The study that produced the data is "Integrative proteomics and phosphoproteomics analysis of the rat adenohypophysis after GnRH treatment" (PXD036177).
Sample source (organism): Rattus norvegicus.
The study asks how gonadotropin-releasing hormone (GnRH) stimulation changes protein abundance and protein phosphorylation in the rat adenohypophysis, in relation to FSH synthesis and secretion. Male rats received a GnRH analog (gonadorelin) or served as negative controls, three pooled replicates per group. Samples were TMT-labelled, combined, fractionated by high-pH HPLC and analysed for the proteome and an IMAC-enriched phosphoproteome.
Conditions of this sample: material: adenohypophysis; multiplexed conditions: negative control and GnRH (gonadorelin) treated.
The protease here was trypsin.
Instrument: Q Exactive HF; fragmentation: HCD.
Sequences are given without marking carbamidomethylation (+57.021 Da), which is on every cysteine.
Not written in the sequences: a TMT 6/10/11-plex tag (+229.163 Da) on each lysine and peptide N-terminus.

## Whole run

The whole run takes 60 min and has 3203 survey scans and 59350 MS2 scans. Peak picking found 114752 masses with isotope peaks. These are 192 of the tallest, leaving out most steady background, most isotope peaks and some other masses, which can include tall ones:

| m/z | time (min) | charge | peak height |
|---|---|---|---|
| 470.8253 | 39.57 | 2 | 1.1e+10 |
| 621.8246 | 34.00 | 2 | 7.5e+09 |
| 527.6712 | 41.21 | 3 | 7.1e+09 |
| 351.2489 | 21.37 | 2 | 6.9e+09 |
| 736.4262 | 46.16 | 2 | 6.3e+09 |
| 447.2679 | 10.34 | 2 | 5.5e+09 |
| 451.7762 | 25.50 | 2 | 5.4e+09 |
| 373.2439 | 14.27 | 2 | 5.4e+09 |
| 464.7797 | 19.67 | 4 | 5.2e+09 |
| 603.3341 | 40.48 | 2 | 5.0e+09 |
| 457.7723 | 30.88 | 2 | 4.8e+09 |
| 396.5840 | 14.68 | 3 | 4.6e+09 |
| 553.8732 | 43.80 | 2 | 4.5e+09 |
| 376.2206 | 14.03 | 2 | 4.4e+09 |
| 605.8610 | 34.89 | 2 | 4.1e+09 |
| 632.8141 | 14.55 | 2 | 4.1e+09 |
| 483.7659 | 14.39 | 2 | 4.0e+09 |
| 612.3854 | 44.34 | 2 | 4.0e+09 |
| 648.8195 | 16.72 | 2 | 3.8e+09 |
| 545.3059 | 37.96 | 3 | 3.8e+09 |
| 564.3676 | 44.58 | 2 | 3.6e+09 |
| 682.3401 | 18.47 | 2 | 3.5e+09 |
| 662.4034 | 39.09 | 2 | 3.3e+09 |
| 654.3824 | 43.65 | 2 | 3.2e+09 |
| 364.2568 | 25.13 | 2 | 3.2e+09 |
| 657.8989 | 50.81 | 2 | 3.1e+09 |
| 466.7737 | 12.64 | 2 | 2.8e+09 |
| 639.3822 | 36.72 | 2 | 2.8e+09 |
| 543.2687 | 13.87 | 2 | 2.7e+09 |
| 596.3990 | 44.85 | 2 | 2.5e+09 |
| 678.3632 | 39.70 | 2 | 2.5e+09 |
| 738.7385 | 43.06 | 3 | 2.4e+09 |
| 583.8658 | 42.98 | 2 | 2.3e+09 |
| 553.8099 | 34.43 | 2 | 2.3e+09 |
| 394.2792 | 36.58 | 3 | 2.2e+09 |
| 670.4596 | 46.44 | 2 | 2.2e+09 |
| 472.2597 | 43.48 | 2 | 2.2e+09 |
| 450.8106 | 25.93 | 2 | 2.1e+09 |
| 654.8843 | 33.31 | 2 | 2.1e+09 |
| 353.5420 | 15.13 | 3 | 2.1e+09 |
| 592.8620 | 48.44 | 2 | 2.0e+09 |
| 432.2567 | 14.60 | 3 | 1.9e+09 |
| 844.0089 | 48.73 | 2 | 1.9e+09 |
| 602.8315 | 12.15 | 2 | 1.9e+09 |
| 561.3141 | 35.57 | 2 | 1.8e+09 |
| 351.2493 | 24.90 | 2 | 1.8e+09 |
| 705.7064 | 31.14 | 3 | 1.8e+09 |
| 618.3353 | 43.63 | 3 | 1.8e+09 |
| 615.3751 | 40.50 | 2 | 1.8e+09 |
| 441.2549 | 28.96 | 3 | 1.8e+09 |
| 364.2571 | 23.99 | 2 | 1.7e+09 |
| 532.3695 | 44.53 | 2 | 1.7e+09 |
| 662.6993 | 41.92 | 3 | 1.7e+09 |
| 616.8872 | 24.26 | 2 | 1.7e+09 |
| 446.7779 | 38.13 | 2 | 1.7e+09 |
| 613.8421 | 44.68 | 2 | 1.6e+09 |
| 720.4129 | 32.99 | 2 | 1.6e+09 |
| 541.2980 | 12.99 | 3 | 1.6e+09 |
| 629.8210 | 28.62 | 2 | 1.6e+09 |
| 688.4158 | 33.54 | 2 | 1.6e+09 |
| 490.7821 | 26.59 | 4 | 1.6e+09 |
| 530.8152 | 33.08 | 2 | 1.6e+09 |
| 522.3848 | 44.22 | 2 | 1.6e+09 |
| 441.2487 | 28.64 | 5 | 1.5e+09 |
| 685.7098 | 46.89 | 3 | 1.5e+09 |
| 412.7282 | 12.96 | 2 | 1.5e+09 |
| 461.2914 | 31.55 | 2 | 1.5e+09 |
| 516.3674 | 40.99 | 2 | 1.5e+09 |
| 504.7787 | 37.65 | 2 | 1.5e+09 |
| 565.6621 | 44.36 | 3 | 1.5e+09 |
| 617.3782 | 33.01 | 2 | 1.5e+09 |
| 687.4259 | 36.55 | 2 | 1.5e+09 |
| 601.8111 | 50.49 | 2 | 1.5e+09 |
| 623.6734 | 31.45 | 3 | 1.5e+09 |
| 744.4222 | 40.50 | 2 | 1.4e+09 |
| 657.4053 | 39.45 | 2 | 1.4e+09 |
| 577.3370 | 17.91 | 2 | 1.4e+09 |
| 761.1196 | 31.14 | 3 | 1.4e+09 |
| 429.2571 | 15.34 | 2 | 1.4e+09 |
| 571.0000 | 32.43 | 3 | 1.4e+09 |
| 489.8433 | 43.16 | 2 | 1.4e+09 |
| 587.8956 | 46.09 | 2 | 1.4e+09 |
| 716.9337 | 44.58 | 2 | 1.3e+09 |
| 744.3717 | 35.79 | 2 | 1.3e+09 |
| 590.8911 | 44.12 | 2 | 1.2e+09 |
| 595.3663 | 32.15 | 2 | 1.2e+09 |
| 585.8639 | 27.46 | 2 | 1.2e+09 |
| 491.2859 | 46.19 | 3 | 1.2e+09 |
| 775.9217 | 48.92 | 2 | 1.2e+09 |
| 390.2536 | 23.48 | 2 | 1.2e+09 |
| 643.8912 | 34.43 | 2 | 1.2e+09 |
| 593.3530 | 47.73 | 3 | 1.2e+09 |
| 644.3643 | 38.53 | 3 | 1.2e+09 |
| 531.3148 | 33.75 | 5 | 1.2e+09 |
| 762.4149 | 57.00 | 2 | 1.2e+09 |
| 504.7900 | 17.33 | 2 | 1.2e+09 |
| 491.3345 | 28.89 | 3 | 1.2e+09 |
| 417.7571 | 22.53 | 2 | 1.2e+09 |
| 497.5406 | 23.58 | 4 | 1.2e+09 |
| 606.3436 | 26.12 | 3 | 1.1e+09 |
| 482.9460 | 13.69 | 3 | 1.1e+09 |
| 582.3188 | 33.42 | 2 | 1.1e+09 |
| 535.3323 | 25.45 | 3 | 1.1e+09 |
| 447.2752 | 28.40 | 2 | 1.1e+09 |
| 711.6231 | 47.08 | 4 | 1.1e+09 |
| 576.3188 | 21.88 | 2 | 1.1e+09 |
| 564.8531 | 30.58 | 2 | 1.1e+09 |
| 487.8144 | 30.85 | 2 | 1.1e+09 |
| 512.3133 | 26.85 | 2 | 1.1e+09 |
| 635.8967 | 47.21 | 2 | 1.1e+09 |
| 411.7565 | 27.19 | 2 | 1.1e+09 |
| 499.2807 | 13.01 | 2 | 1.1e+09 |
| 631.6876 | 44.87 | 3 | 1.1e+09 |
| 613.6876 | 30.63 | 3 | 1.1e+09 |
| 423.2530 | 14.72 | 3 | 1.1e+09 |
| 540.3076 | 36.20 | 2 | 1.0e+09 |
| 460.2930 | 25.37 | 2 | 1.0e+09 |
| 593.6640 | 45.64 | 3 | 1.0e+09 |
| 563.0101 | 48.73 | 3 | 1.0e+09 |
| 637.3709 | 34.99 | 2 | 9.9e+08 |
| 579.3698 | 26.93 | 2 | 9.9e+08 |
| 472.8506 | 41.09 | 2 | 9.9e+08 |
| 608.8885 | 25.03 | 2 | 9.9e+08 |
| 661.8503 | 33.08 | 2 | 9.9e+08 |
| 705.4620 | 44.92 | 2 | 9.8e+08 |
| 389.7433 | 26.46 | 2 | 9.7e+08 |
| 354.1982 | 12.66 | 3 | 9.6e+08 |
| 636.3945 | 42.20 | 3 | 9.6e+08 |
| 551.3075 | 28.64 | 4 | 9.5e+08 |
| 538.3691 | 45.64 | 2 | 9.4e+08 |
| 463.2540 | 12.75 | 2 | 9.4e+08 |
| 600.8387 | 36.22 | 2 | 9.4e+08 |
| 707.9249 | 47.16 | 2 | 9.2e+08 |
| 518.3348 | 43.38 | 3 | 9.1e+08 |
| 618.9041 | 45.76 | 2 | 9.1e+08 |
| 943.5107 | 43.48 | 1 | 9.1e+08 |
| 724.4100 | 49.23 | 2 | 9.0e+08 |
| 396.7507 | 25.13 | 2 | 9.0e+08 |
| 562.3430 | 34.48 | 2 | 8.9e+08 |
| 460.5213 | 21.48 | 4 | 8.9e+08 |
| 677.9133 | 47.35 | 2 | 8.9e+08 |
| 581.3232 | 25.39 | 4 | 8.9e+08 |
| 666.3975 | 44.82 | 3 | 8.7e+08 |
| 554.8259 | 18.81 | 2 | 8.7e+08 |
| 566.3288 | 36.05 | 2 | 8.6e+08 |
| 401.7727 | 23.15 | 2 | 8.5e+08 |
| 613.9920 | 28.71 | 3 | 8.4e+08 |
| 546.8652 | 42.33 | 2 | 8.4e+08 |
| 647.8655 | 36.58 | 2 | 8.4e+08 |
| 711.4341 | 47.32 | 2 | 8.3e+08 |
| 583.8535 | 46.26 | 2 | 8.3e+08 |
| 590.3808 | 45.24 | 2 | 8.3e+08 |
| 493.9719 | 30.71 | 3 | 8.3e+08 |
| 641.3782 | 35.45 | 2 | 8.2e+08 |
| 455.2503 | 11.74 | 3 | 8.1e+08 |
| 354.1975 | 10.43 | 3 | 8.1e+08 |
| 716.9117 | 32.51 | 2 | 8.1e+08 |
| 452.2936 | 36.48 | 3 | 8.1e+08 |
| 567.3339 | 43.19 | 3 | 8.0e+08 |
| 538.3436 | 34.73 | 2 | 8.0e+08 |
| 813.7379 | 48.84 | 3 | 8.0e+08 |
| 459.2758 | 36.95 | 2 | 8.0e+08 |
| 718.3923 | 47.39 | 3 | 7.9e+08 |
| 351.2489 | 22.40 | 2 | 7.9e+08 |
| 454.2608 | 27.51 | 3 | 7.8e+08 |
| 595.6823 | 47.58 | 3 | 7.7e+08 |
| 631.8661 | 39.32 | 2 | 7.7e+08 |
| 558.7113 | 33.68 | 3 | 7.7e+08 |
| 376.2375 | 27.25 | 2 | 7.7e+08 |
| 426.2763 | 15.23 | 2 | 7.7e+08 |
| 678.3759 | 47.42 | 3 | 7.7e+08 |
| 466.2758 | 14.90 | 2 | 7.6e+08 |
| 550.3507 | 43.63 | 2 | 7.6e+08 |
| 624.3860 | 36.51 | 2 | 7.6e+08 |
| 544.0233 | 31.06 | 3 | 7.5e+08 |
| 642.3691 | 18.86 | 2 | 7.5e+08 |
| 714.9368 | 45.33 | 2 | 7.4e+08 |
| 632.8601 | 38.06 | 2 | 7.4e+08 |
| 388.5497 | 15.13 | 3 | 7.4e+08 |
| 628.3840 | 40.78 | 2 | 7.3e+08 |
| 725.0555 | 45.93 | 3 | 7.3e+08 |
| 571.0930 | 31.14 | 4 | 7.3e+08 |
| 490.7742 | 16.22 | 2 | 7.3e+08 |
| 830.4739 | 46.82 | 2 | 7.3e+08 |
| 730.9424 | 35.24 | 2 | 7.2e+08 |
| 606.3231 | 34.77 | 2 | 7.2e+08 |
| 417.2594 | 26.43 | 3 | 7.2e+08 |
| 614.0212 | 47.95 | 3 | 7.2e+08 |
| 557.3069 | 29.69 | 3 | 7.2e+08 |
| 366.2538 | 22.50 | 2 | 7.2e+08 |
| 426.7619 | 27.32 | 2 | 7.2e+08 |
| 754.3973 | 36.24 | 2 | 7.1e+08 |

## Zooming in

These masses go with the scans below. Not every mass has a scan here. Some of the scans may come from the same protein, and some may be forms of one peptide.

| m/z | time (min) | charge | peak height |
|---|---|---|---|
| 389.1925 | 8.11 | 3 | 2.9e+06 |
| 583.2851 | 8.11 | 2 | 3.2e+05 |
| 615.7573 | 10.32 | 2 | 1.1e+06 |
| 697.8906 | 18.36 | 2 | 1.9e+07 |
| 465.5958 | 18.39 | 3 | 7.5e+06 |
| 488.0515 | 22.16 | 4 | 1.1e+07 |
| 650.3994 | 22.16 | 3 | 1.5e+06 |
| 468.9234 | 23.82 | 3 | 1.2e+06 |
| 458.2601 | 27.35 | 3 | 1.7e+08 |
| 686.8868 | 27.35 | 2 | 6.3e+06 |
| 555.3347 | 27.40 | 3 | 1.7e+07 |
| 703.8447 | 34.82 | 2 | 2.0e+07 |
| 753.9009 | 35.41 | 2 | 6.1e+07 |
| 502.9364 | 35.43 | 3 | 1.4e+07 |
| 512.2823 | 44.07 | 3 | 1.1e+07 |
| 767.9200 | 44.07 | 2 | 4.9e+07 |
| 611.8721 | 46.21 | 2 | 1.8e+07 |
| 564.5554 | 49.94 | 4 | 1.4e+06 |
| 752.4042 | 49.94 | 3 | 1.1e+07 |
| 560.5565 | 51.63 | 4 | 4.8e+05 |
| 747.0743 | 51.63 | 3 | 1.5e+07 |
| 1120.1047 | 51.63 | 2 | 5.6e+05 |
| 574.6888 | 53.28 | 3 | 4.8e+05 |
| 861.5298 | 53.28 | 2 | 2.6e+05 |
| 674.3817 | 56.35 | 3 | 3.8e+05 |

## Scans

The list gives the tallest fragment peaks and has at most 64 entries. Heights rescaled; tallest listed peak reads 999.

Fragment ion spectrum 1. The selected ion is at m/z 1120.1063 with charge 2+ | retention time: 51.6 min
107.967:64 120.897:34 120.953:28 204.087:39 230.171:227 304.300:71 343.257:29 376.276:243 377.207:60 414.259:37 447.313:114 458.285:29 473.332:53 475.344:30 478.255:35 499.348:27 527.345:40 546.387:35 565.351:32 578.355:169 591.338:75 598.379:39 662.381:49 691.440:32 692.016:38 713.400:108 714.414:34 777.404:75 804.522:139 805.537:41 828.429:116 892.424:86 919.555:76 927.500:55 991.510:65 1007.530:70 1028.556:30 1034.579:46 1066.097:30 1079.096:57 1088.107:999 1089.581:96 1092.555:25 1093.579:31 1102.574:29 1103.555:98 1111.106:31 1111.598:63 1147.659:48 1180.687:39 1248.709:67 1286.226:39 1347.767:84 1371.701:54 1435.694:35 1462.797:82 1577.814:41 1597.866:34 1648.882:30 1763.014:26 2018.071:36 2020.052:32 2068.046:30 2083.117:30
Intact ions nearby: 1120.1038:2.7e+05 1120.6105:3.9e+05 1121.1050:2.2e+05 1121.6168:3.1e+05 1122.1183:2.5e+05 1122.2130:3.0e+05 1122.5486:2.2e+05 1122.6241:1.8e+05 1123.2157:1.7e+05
Peak identities: {"376.276": "y1+", "447.313": "y2+", "578.355": "y3+", "691.440": "y4+", "804.522": "y5+", "919.555": "y6+", "1034.579": "y7+", "1147.659": "y8+", "1248.709": "y9+", "1347.767": "y10+", "1462.797": "y11+", "1577.814": "y12+", "1648.882": "y13+", "377.207": "b1+", "478.255": "b2+", "591.338": "b3+", "662.381": "b4+", "777.404": "b5+", "892.424": "b6+", "991.510": "b7+", "1092.555": "b8+", "1435.694": "b11+", "414.259": "b2-CH4SO+", "598.379": "b4-CH4SO+", "713.400": "b5-CH4SO+", "828.429": "b6-CH4SO+", "927.500": "b7-CH4SO+", "1028.556": "b8-CH4SO+", "1597.866": "b13-CH4SO+", "1088.107": "p-CH4SO++", "1111.106": "p-H2O++", "1111.598": "p-NH3++", "230.171": "tag ion"}
Peptide: M[Oxidation]TLADDVTLDDLIMAK
Assignment confidence: 99%
Next best: -

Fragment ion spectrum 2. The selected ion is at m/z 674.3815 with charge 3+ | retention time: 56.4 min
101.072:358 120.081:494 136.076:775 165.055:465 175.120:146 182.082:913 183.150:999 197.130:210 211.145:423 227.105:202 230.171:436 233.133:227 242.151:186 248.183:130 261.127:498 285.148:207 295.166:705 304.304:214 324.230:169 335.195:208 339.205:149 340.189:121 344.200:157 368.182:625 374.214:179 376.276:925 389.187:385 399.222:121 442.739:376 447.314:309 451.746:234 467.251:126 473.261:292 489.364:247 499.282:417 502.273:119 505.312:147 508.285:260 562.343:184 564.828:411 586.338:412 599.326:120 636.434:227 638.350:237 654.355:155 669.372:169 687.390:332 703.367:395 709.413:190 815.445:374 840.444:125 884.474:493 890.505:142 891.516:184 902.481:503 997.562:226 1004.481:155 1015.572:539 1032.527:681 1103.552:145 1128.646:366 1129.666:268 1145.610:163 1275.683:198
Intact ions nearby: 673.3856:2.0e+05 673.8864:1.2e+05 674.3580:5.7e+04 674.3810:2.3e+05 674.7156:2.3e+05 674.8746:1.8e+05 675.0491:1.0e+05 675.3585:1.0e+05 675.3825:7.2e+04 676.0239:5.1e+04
Peak identities: {"182.082": "y1+", "295.166": "y2+", "505.312": "y4+", "473.261": "b2+", "586.338": "b3+", "687.390": "b4+", "815.445": "b5+", "902.481": "b6+", "1015.572": "b7+", "1128.646": "b8+", "1275.683": "b9+", "669.372": "b4-H2O+", "884.474": "b6-H2O+", "997.562": "b7-H2O+", "324.230": "PIL internal", "339.205": "IQP internal", "374.214": "LIM[Oxidation] internal", "389.187": "M[Oxidation]IQ internal", "502.273": "IM[Oxidation]IQ internal", "101.072": "imm. Q", "136.076": "imm. Y", "230.171": "tag ion"}
Peptide: QDLTQSLIM[Oxidation]IQPILY
Assignment confidence: 99%
Next best: -

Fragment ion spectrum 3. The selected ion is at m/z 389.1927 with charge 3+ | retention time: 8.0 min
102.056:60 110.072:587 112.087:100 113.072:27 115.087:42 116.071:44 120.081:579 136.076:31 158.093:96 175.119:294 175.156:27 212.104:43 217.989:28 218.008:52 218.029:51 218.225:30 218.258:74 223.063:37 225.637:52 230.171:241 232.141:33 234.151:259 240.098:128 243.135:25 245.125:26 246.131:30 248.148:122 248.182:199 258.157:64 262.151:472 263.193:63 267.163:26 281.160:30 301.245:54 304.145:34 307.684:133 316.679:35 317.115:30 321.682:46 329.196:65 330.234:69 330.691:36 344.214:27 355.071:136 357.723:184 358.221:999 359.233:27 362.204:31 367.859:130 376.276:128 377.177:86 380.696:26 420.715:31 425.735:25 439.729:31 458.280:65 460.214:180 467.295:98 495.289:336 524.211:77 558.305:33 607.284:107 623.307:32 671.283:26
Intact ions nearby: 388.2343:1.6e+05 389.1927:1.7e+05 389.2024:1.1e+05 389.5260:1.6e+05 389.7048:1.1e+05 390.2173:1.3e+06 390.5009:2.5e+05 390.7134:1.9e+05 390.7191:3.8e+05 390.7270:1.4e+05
Peak identities: {"175.119": "y1+", "262.151": "y2+", "377.177": "y3+", "524.211": "y4+", "671.283": "y5+", "495.289": "b2+", "248.148": "b2++", "321.682": "b3++", "158.093": "y1-NH3+", "245.125": "y2-NH3+", "460.214": "y4-CH4SO+", "607.284": "y5-CH4SO+", "330.234": "a1+", "467.295": "a2+", "367.859": "p-CH4SO+++", "110.072": "imm. H", "112.087": "imm. R-NH3", "120.081": "imm. F", "230.171": "tag ion"}
Peptide: QHFM[Oxidation]DSR
Assignment confidence: 99%
Next best: -

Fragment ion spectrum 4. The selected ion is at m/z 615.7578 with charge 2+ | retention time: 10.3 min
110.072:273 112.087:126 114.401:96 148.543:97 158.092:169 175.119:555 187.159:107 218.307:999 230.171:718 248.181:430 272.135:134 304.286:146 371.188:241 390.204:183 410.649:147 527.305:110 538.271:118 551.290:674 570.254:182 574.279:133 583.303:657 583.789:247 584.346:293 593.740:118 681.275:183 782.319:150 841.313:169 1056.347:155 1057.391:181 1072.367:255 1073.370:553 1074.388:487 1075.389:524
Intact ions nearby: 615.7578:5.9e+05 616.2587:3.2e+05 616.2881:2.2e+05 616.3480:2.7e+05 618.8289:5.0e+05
Peak identities: {"175.119": "y1+", "841.313": "y6+", "390.204": "b1+", "681.275": "b3+", "782.319": "b4+", "158.092": "y1-NH3+", "272.135": "y2-NH3+", "112.087": "imm. R-NH3", "230.171": "tag ion"}
Peptide: CMCTCNR
Assignment confidence: 45%
Next best: -

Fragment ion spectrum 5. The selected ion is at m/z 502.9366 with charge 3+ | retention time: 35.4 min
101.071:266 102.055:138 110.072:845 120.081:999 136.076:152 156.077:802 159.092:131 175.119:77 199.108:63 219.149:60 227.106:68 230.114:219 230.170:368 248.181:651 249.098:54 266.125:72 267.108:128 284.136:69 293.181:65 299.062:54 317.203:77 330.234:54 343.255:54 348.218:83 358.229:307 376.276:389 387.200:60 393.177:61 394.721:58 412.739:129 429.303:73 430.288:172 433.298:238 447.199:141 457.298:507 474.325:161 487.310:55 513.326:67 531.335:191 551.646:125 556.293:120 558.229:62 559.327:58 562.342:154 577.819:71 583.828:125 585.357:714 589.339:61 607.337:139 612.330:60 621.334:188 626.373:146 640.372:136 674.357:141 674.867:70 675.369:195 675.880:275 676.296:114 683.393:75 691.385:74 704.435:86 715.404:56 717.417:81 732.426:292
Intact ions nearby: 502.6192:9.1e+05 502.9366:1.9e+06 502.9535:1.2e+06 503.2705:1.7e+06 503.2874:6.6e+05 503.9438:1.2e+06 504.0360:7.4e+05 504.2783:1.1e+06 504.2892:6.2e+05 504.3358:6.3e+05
Peak identities: {"156.077": "y1+", "284.136": "y2+", "447.199": "y3+", "358.229": "b2+", "457.298": "b3+", "585.357": "b4+", "732.426": "b5+", "266.125": "y2-H2O+", "267.108": "y2-NH3+", "558.229": "y4-NH3+", "715.404": "b5-NH3+", "330.234": "a2+", "429.303": "a3+", "230.114": "TQ internal", "393.177": "TQY internal", "101.071": "imm. Q", "110.072": "imm. H", "120.081": "imm. F", "136.076": "imm. Y", "230.170": "tag ion"}
Peptide: GAVQFVTQYQH
Assignment confidence: 99%
Next best: -

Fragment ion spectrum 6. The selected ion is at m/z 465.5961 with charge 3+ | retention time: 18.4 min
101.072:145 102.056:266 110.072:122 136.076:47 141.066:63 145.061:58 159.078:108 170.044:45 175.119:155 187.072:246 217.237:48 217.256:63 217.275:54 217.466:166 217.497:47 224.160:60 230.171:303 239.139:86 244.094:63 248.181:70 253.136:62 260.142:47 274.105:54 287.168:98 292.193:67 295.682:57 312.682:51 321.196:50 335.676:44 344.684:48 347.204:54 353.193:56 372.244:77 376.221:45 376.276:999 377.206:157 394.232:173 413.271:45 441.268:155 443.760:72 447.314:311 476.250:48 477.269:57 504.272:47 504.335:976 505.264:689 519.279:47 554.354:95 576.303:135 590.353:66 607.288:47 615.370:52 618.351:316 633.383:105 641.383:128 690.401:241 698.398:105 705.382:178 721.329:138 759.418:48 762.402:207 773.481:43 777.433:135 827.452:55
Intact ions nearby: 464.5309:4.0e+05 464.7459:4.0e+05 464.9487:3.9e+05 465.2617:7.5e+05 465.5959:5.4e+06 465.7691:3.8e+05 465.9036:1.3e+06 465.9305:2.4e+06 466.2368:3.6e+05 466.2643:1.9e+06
Peak identities: {"376.276": "y1+", "447.314": "y2+", "224.160": "y2++", "504.335": "y3+", "633.383": "y4+", "690.401": "y5+", "777.433": "y6+", "377.206": "b1+", "505.264": "b2+", "618.351": "b3+", "705.382": "b4+", "762.402": "b5+", "615.370": "y4-H2O+", "759.418": "y6-H2O+", "441.268": "b2-CH4SO+", "554.354": "b3-CH4SO+", "641.383": "b4-CH4SO+", "827.452": "b6-CH4SO+", "477.269": "a2+", "590.353": "a3+", "145.061": "SG internal", "159.078": "GE-CO internal", "187.072": "GE internal", "244.094": "GEG internal", "274.105": "SGE internal", "101.072": "imm. Q", "102.056": "imm. E", "230.171": "tag ion"}
Peptide: M[Oxidation]QLSGEGAK
Assignment confidence: 99%
Next best: -

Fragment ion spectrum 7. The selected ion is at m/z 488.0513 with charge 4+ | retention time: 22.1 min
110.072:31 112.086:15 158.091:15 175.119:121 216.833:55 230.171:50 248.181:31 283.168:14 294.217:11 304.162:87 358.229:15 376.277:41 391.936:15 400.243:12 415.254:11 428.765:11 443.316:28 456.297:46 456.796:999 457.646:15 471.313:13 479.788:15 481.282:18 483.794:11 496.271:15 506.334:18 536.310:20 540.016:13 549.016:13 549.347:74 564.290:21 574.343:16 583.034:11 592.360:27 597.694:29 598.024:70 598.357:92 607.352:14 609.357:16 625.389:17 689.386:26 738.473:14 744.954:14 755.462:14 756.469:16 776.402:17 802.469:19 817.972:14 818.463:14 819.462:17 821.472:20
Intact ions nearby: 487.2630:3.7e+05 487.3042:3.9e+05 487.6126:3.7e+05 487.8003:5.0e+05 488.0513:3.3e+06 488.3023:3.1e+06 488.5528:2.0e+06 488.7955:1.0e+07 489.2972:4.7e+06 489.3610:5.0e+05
Peak identities: {"175.119": "y1+", "304.162": "y2+", "776.402": "y6+", "294.217": "b1++", "391.936": "b4+++", "506.334": "b7+++", "549.347": "b8+++", "592.360": "b9+++", "158.091": "y1-NH3+", "483.794": "p-NH3++++", "112.086": "imm. R-NH3", "230.171": "tag ion"}
Peptide: KTQKPVFEER
Assignment confidence: 98%
Next best: -

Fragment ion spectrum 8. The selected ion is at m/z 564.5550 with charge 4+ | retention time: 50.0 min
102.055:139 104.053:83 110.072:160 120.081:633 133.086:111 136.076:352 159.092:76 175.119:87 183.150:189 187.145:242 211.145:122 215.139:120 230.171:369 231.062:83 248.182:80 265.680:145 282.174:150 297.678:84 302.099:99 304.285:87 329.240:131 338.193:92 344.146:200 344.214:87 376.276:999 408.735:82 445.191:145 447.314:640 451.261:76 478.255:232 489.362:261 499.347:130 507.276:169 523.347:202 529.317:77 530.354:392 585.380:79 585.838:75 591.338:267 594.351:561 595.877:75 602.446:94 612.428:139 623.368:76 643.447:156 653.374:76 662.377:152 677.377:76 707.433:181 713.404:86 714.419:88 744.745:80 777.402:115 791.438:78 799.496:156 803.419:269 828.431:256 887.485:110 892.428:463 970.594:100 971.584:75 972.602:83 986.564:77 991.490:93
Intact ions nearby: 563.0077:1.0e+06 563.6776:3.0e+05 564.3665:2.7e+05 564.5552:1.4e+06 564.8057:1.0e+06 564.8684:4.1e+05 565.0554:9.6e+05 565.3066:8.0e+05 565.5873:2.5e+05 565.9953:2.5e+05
Against scan 1, this peptide measures about 15.99 Da heavier. The peaks in common include that scan's b2+, b3+, b4+, b5+, b6+, b7+, y1+ and y2+. Shifted by that mass: that scan's y3+ to 594.351, y4+ to 707.433.
Peak identities: {"376.276": "y1+", "447.314": "y2+", "594.351": "y3+", "297.678": "y3++", "707.433": "y4+", "478.255": "b2+", "591.338": "b3+", "662.377": "b4+", "777.402": "b5+", "892.428": "b6+", "991.490": "b7+", "530.354": "y3-CH4SO+", "265.680": "y3-CH4SO++", "713.404": "b5-CH4SO+", "828.431": "b6-CH4SO+", "302.099": "ADD internal", "344.146": "LDD internal", "445.191": "TLDD internal", "104.053": "imm. M", "230.171": "tag ion"}
Peptide: M[Oxidation]TLADDVTLDDLIM[Oxidation]AK
Assignment confidence: 99%
Next best: -

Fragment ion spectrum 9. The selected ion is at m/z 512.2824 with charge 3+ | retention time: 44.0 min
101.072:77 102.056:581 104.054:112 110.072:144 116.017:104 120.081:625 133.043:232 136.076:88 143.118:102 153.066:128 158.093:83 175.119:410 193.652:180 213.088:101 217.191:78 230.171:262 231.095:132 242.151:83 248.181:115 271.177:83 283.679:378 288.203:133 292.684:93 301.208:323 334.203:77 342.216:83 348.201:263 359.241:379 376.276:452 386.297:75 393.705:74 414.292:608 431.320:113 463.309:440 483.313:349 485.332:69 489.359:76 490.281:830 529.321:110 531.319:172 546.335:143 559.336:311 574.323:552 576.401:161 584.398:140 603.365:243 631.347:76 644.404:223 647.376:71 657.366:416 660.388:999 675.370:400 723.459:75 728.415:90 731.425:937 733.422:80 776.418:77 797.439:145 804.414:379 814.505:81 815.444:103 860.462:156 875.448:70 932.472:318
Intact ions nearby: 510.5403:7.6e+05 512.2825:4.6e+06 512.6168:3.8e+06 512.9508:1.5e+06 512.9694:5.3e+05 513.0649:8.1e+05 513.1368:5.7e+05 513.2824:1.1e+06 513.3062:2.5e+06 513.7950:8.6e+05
Peak identities: {"175.119": "y1+", "288.203": "y2+", "359.241": "y3+", "490.281": "y4+", "603.365": "y5+", "660.388": "y6+", "731.425": "y7+", "860.462": "y8+", "301.208": "b1+", "414.292": "b2+", "574.323": "b3+", "675.370": "b4+", "804.414": "b5+", "875.448": "b6+", "932.472": "b7+", "158.093": "y1-NH3+", "271.177": "y2-NH3+", "342.216": "y3-NH3+", "657.366": "b4-H2O+", "386.297": "a2+", "647.376": "a4+", "776.418": "a5+", "242.151": "AGL internal", "102.056": "imm. E", "104.054": "imm. M", "133.043": "imm. C(cam)", "230.171": "tag ion"}
Peptide: AICTEAGLMALR
Assignment confidence: 99%
Next best: -

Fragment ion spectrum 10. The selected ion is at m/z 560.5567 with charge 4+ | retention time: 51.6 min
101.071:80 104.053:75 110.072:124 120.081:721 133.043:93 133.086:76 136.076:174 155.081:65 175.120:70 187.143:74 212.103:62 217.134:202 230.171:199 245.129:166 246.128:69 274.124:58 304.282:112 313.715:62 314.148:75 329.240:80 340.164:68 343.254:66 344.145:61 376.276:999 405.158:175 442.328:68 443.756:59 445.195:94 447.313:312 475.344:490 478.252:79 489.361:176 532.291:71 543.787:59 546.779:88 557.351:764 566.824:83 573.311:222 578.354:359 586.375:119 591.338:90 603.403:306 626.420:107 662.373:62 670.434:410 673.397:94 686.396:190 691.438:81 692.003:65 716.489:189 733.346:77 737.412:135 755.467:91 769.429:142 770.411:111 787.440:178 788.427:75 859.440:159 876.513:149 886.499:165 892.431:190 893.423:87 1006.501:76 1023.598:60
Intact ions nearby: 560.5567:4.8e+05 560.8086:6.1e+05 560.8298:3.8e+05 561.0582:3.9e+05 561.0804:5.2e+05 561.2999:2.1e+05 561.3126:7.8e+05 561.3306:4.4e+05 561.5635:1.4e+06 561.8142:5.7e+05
The same neutral mass as scan 1, in a different charge state and at about the same time. Shared peaks include scan 1's b2+, b3+, b4+, b6+, y1+, y2+, y3+ and y4+.
Peak identities: {"376.276": "y1+", "447.313": "y2+", "578.354": "y3+", "691.438": "y4+", "478.252": "b2+", "591.338": "b3+", "662.373": "b4+", "892.431": "b6+", "344.145": "LDD internal", "445.195": "TLDD internal", "104.053": "imm. M", "230.171": "tag ion"}
Peptide: M[Oxidation]TLADDVTLDDLIMAK
Assignment confidence: 99%
Next best: -
Apparently also in the isolation window: VIDLPGGGAVFVMEHLK, charge 4, m/z 560.83; its peaks: y2+ 489.361, b3+ 557.351, y3+ 626.420, b4+ 670.434, y5+ 886.499

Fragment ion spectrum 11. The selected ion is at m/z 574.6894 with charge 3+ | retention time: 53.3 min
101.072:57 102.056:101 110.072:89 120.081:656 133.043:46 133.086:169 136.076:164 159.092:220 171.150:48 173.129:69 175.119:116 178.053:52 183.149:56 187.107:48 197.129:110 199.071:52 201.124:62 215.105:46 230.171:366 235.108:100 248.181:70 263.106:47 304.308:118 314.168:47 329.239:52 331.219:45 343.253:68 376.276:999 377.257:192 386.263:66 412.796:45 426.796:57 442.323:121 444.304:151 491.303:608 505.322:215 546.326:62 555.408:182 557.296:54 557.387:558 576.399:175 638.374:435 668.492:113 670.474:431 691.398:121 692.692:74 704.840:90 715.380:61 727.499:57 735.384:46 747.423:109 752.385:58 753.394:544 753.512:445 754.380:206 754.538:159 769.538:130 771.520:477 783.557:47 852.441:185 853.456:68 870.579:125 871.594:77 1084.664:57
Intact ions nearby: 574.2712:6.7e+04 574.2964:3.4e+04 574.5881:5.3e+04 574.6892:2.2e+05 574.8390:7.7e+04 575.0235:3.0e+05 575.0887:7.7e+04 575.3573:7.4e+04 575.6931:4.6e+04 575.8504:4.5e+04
Peak identities: {"376.276": "y1+", "491.303": "y2+", "638.374": "y3+", "753.394": "y4+", "331.219": "b1+", "444.304": "b2+", "557.387": "b3+", "670.474": "b4+", "771.520": "b5+", "870.579": "b6+", "1084.664": "b8+", "735.384": "y4-H2O+", "753.512": "b5-H2O+", "173.129": "TV-CO internal", "187.107": "VD-CO internal", "201.124": "TV internal", "215.105": "VD internal", "120.081": "imm. F", "230.171": "tag ion"}
Peptide: TLLLTVVDFDK
Assignment confidence: 99%
Next best: -

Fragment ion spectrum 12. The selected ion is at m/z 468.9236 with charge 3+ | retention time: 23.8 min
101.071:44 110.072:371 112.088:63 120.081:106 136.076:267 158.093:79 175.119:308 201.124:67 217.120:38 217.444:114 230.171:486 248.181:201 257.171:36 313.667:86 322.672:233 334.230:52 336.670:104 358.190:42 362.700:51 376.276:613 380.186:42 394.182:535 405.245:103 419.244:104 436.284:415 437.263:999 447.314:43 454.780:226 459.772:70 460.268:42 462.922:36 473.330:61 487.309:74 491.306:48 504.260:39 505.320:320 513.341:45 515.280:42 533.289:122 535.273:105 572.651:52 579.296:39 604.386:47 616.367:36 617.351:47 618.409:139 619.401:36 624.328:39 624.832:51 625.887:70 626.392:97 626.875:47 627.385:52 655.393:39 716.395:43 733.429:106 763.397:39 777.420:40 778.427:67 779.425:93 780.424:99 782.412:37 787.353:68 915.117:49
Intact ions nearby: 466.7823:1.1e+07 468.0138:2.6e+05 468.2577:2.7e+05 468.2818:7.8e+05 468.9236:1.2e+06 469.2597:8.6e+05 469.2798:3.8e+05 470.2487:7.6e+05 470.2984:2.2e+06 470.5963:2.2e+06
Peak identities: {"376.276": "y1+", "505.320": "y2+", "618.409": "y3+", "733.429": "y4+", "535.273": "b2+", "336.670": "b3++", "787.353": "b4+", "394.182": "b4++", "487.309": "y2-H2O+", "716.395": "y4-NH3+", "462.922": "p-H2O+++", "110.072": "imm. H", "230.171": "tag ion"}
Peptide: SW[Dioxidation]HDIEK
Assignment confidence: 90%
Next best: -

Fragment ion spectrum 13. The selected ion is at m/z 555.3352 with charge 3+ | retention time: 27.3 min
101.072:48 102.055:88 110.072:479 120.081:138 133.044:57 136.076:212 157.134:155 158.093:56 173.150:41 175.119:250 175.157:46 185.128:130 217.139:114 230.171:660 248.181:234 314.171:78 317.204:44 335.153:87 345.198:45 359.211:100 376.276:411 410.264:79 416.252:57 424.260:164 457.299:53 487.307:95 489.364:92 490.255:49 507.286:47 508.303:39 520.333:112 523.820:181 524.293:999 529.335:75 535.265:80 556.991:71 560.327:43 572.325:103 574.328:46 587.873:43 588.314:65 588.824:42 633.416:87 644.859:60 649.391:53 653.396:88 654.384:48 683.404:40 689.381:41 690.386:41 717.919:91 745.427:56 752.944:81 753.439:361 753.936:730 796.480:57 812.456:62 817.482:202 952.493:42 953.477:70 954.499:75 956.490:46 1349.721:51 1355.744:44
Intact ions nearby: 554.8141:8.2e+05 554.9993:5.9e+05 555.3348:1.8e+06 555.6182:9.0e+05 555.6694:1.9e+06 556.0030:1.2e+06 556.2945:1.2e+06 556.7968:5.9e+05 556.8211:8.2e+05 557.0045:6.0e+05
Peak identities: {"376.276": "y1+", "489.364": "y2+", "649.391": "y3+", "817.482": "y5+", "587.873": "y6++", "653.396": "y7++", "359.211": "b1+", "490.255": "b2+", "424.260": "b3++", "508.303": "b5++", "588.314": "b6++", "644.859": "b7++", "102.055": "imm. E", "133.044": "imm. C(cam)", "230.171": "tag ion"}
Peptide: EMKPACIK
Assignment confidence: 99%
Next best: -

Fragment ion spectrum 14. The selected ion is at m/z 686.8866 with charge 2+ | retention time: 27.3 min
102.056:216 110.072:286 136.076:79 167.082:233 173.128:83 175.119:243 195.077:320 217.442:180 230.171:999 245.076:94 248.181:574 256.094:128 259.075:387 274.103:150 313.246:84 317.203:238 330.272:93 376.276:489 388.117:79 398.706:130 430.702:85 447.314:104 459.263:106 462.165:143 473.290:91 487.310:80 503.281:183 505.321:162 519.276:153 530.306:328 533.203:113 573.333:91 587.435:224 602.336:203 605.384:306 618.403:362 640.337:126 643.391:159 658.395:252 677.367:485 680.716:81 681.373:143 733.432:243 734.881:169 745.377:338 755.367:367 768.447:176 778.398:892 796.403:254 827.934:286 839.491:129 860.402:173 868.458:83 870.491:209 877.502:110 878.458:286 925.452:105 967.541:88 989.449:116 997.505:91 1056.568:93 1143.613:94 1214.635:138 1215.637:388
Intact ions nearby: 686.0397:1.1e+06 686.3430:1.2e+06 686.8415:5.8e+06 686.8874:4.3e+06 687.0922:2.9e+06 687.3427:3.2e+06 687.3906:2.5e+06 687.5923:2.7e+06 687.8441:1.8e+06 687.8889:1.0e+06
Relative to scan 12, the neutral mass is about 31.99 Da lighter. Recurring here: that scan's y1+, y2+, y3+ and y4+. Moved by the same mass: scan 12's b2+ to 503.281, b4+ to 755.367.
Peak identities: {"376.276": "y1+", "505.321": "y2+", "618.403": "y3+", "733.432": "y4+", "870.491": "y5+", "1056.568": "y6+", "317.203": "b1+", "503.281": "b2+", "640.337": "b3+", "755.367": "b4+", "868.458": "b5+", "997.505": "b6+", "487.310": "y2-H2O+", "102.056": "imm. E", "110.072": "imm. H", "230.171": "tag ion"}
Peptide: SWHDIEK
Assignment confidence: 99%
Next best: -

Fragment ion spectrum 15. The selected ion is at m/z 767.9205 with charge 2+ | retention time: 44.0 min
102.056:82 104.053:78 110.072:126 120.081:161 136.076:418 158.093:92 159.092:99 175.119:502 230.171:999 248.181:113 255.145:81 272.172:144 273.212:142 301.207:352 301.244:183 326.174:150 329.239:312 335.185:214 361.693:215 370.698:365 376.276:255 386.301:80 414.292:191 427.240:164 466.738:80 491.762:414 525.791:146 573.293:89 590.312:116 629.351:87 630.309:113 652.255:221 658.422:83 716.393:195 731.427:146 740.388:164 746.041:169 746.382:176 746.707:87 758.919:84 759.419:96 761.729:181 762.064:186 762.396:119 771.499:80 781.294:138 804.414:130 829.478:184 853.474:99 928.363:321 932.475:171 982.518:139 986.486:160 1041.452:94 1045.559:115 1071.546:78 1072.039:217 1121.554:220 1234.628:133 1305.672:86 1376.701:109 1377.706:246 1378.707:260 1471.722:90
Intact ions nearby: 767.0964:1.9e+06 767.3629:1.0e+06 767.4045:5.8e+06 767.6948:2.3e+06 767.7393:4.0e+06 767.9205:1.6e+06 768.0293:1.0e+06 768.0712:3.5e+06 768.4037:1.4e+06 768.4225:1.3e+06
The same neutral mass as scan 9, in a different charge state and at about the same time. The peaks in common include that scan's b1+, b2+, b5+, b7+, y1+ and y7+.
Peak identities: {"175.119": "y1+", "731.427": "y7+", "1121.554": "y10+", "1234.628": "y11+", "301.207": "b1+", "414.292": "b2+", "804.414": "b5+", "932.475": "b7+", "1045.559": "b8+", "158.093": "y1-NH3+", "273.212": "a1+", "386.301": "a2+", "758.919": "p-H2O++", "102.056": "imm. E", "104.053": "imm. M", "230.171": "tag ion", "759.419": "p-H2O++ isotope"}
Peptide: AICTEAGLMALR
Assignment confidence: 99%
Next best: -
Apparently also in the isolation window: THNSALEYNIFEGMECR, charge 3, m/z 767.36; its peaks: y5+ 652.255, b5+ 740.388, y6+ 781.294, b6+ 853.474, y7+ 928.363, b7+ 982.518, y8+ 1041.452

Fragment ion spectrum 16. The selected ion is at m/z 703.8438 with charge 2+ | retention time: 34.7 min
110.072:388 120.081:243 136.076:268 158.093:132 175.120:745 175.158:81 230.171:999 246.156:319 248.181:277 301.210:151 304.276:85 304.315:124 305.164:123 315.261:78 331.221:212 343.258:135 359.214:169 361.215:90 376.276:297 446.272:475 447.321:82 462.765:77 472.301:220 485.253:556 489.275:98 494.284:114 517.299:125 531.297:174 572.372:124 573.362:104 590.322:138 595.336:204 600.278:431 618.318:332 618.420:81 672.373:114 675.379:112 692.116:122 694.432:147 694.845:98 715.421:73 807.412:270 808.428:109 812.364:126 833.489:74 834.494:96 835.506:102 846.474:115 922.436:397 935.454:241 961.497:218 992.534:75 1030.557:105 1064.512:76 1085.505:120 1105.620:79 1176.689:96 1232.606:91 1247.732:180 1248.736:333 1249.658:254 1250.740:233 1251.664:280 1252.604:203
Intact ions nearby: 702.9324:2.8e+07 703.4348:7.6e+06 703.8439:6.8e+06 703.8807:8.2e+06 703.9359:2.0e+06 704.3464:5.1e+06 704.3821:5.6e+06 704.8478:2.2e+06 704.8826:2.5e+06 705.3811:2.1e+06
Peak identities: {"175.120": "y1+", "485.253": "y3+", "600.278": "y4+", "812.364": "y6+", "331.221": "b1+", "494.284": "b2+", "595.336": "b3+", "807.412": "b5+", "922.436": "b6+", "1085.505": "b7+", "158.093": "y1-NH3+", "305.164": "y2-NH3+", "694.845": "p-H2O++", "120.081": "imm. F", "136.076": "imm. Y", "230.171": "tag ion"}
Peptide: TYTPDDYFR
Assignment confidence: 99%
Next best: -
Apparently also in the isolation window: IETAAMDGTLR, charge 2, m/z 703.88; its peaks: y4+ 446.272, b2+ 472.301, b5+ 715.421, b7+ 961.497, y10+ 1064.512

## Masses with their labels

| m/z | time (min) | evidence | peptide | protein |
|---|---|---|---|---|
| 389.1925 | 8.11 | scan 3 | QHFM[Oxidation]DSR | Rhot1 |
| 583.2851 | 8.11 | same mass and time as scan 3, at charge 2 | QHFM[Oxidation]DSR | Rhot1 |
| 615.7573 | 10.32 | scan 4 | CMCTCNR (only a guess) | Rhot1, if the peptide is right |
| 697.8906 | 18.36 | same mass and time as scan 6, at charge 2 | M[Oxidation]QLSGEGAK | Slc25a11 |
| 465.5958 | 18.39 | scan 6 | M[Oxidation]QLSGEGAK | Slc25a11 |
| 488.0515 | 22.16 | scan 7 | KTQKPVFEER | Syt17 |
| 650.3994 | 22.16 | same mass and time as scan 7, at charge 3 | KTQKPVFEER | Syt17 |
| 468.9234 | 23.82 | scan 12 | SW[Dioxidation]HDIEK | Sec23a |
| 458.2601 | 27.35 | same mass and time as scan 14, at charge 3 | SWHDIEK | Sec23a |
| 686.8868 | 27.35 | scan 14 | SWHDIEK | Sec23a |
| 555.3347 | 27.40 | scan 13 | EMKPACIK | Rhot1 |
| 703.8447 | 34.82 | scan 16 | TYTPDDYFR | Syt17 |
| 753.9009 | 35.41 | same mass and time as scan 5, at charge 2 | GAVQFVTQYQH | Sec23a |
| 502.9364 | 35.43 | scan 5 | GAVQFVTQYQH | Sec23a |
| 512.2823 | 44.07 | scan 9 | AICTEAGLMALR | Psmc1 |
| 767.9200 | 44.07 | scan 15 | AICTEAGLMALR | Psmc1 |
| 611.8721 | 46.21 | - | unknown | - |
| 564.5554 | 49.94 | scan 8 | M[Oxidation]TLADDVTLDDLIM[Oxidation]AK | Psmc1 |
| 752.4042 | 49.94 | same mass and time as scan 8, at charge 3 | M[Oxidation]TLADDVTLDDLIM[Oxidation]AK | Psmc1 |
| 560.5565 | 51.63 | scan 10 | M[Oxidation]TLADDVTLDDLIMAK | Psmc1 |
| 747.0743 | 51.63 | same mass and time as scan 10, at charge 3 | M[Oxidation]TLADDVTLDDLIMAK | Psmc1 |
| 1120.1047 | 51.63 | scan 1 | M[Oxidation]TLADDVTLDDLIMAK | Psmc1 |
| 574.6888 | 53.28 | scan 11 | TLLLTVVDFDK | Syt17 |
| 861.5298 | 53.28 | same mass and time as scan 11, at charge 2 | TLLLTVVDFDK | Syt17 |
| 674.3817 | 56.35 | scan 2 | QDLTQSLIM[Oxidation]IQPILY | Sec23a |

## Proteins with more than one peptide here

- Scans 1, 8, 9, 10 and 15: 2 peptides of 26S proteasome regulatory subunit 4 (Psmc1, P62193). These scans cover residues 372-387 and 397-408 of its 440 residues.
- Scans 2, 5, 12 and 14: 3 peptides of Protein transport protein SEC23 (Sec23a, F7F6X6). These scans cover residues 312-318, 477-487 and 610-624 of its 765 residues.
- Scans 3 and 13: 2 peptides of Ras homolog gene family member T1 (Rhot1, A0A0G2K777). These scans cover residues 193-200 and 526-532 of its 752 residues. Scan 4 may belong here too.
- Scans 7, 11 and 16: 3 peptides of Synaptotagmin-17 (Syt17, Q62807). These scans cover residues 147-155, 250-259 and 273-283 of its 474 residues.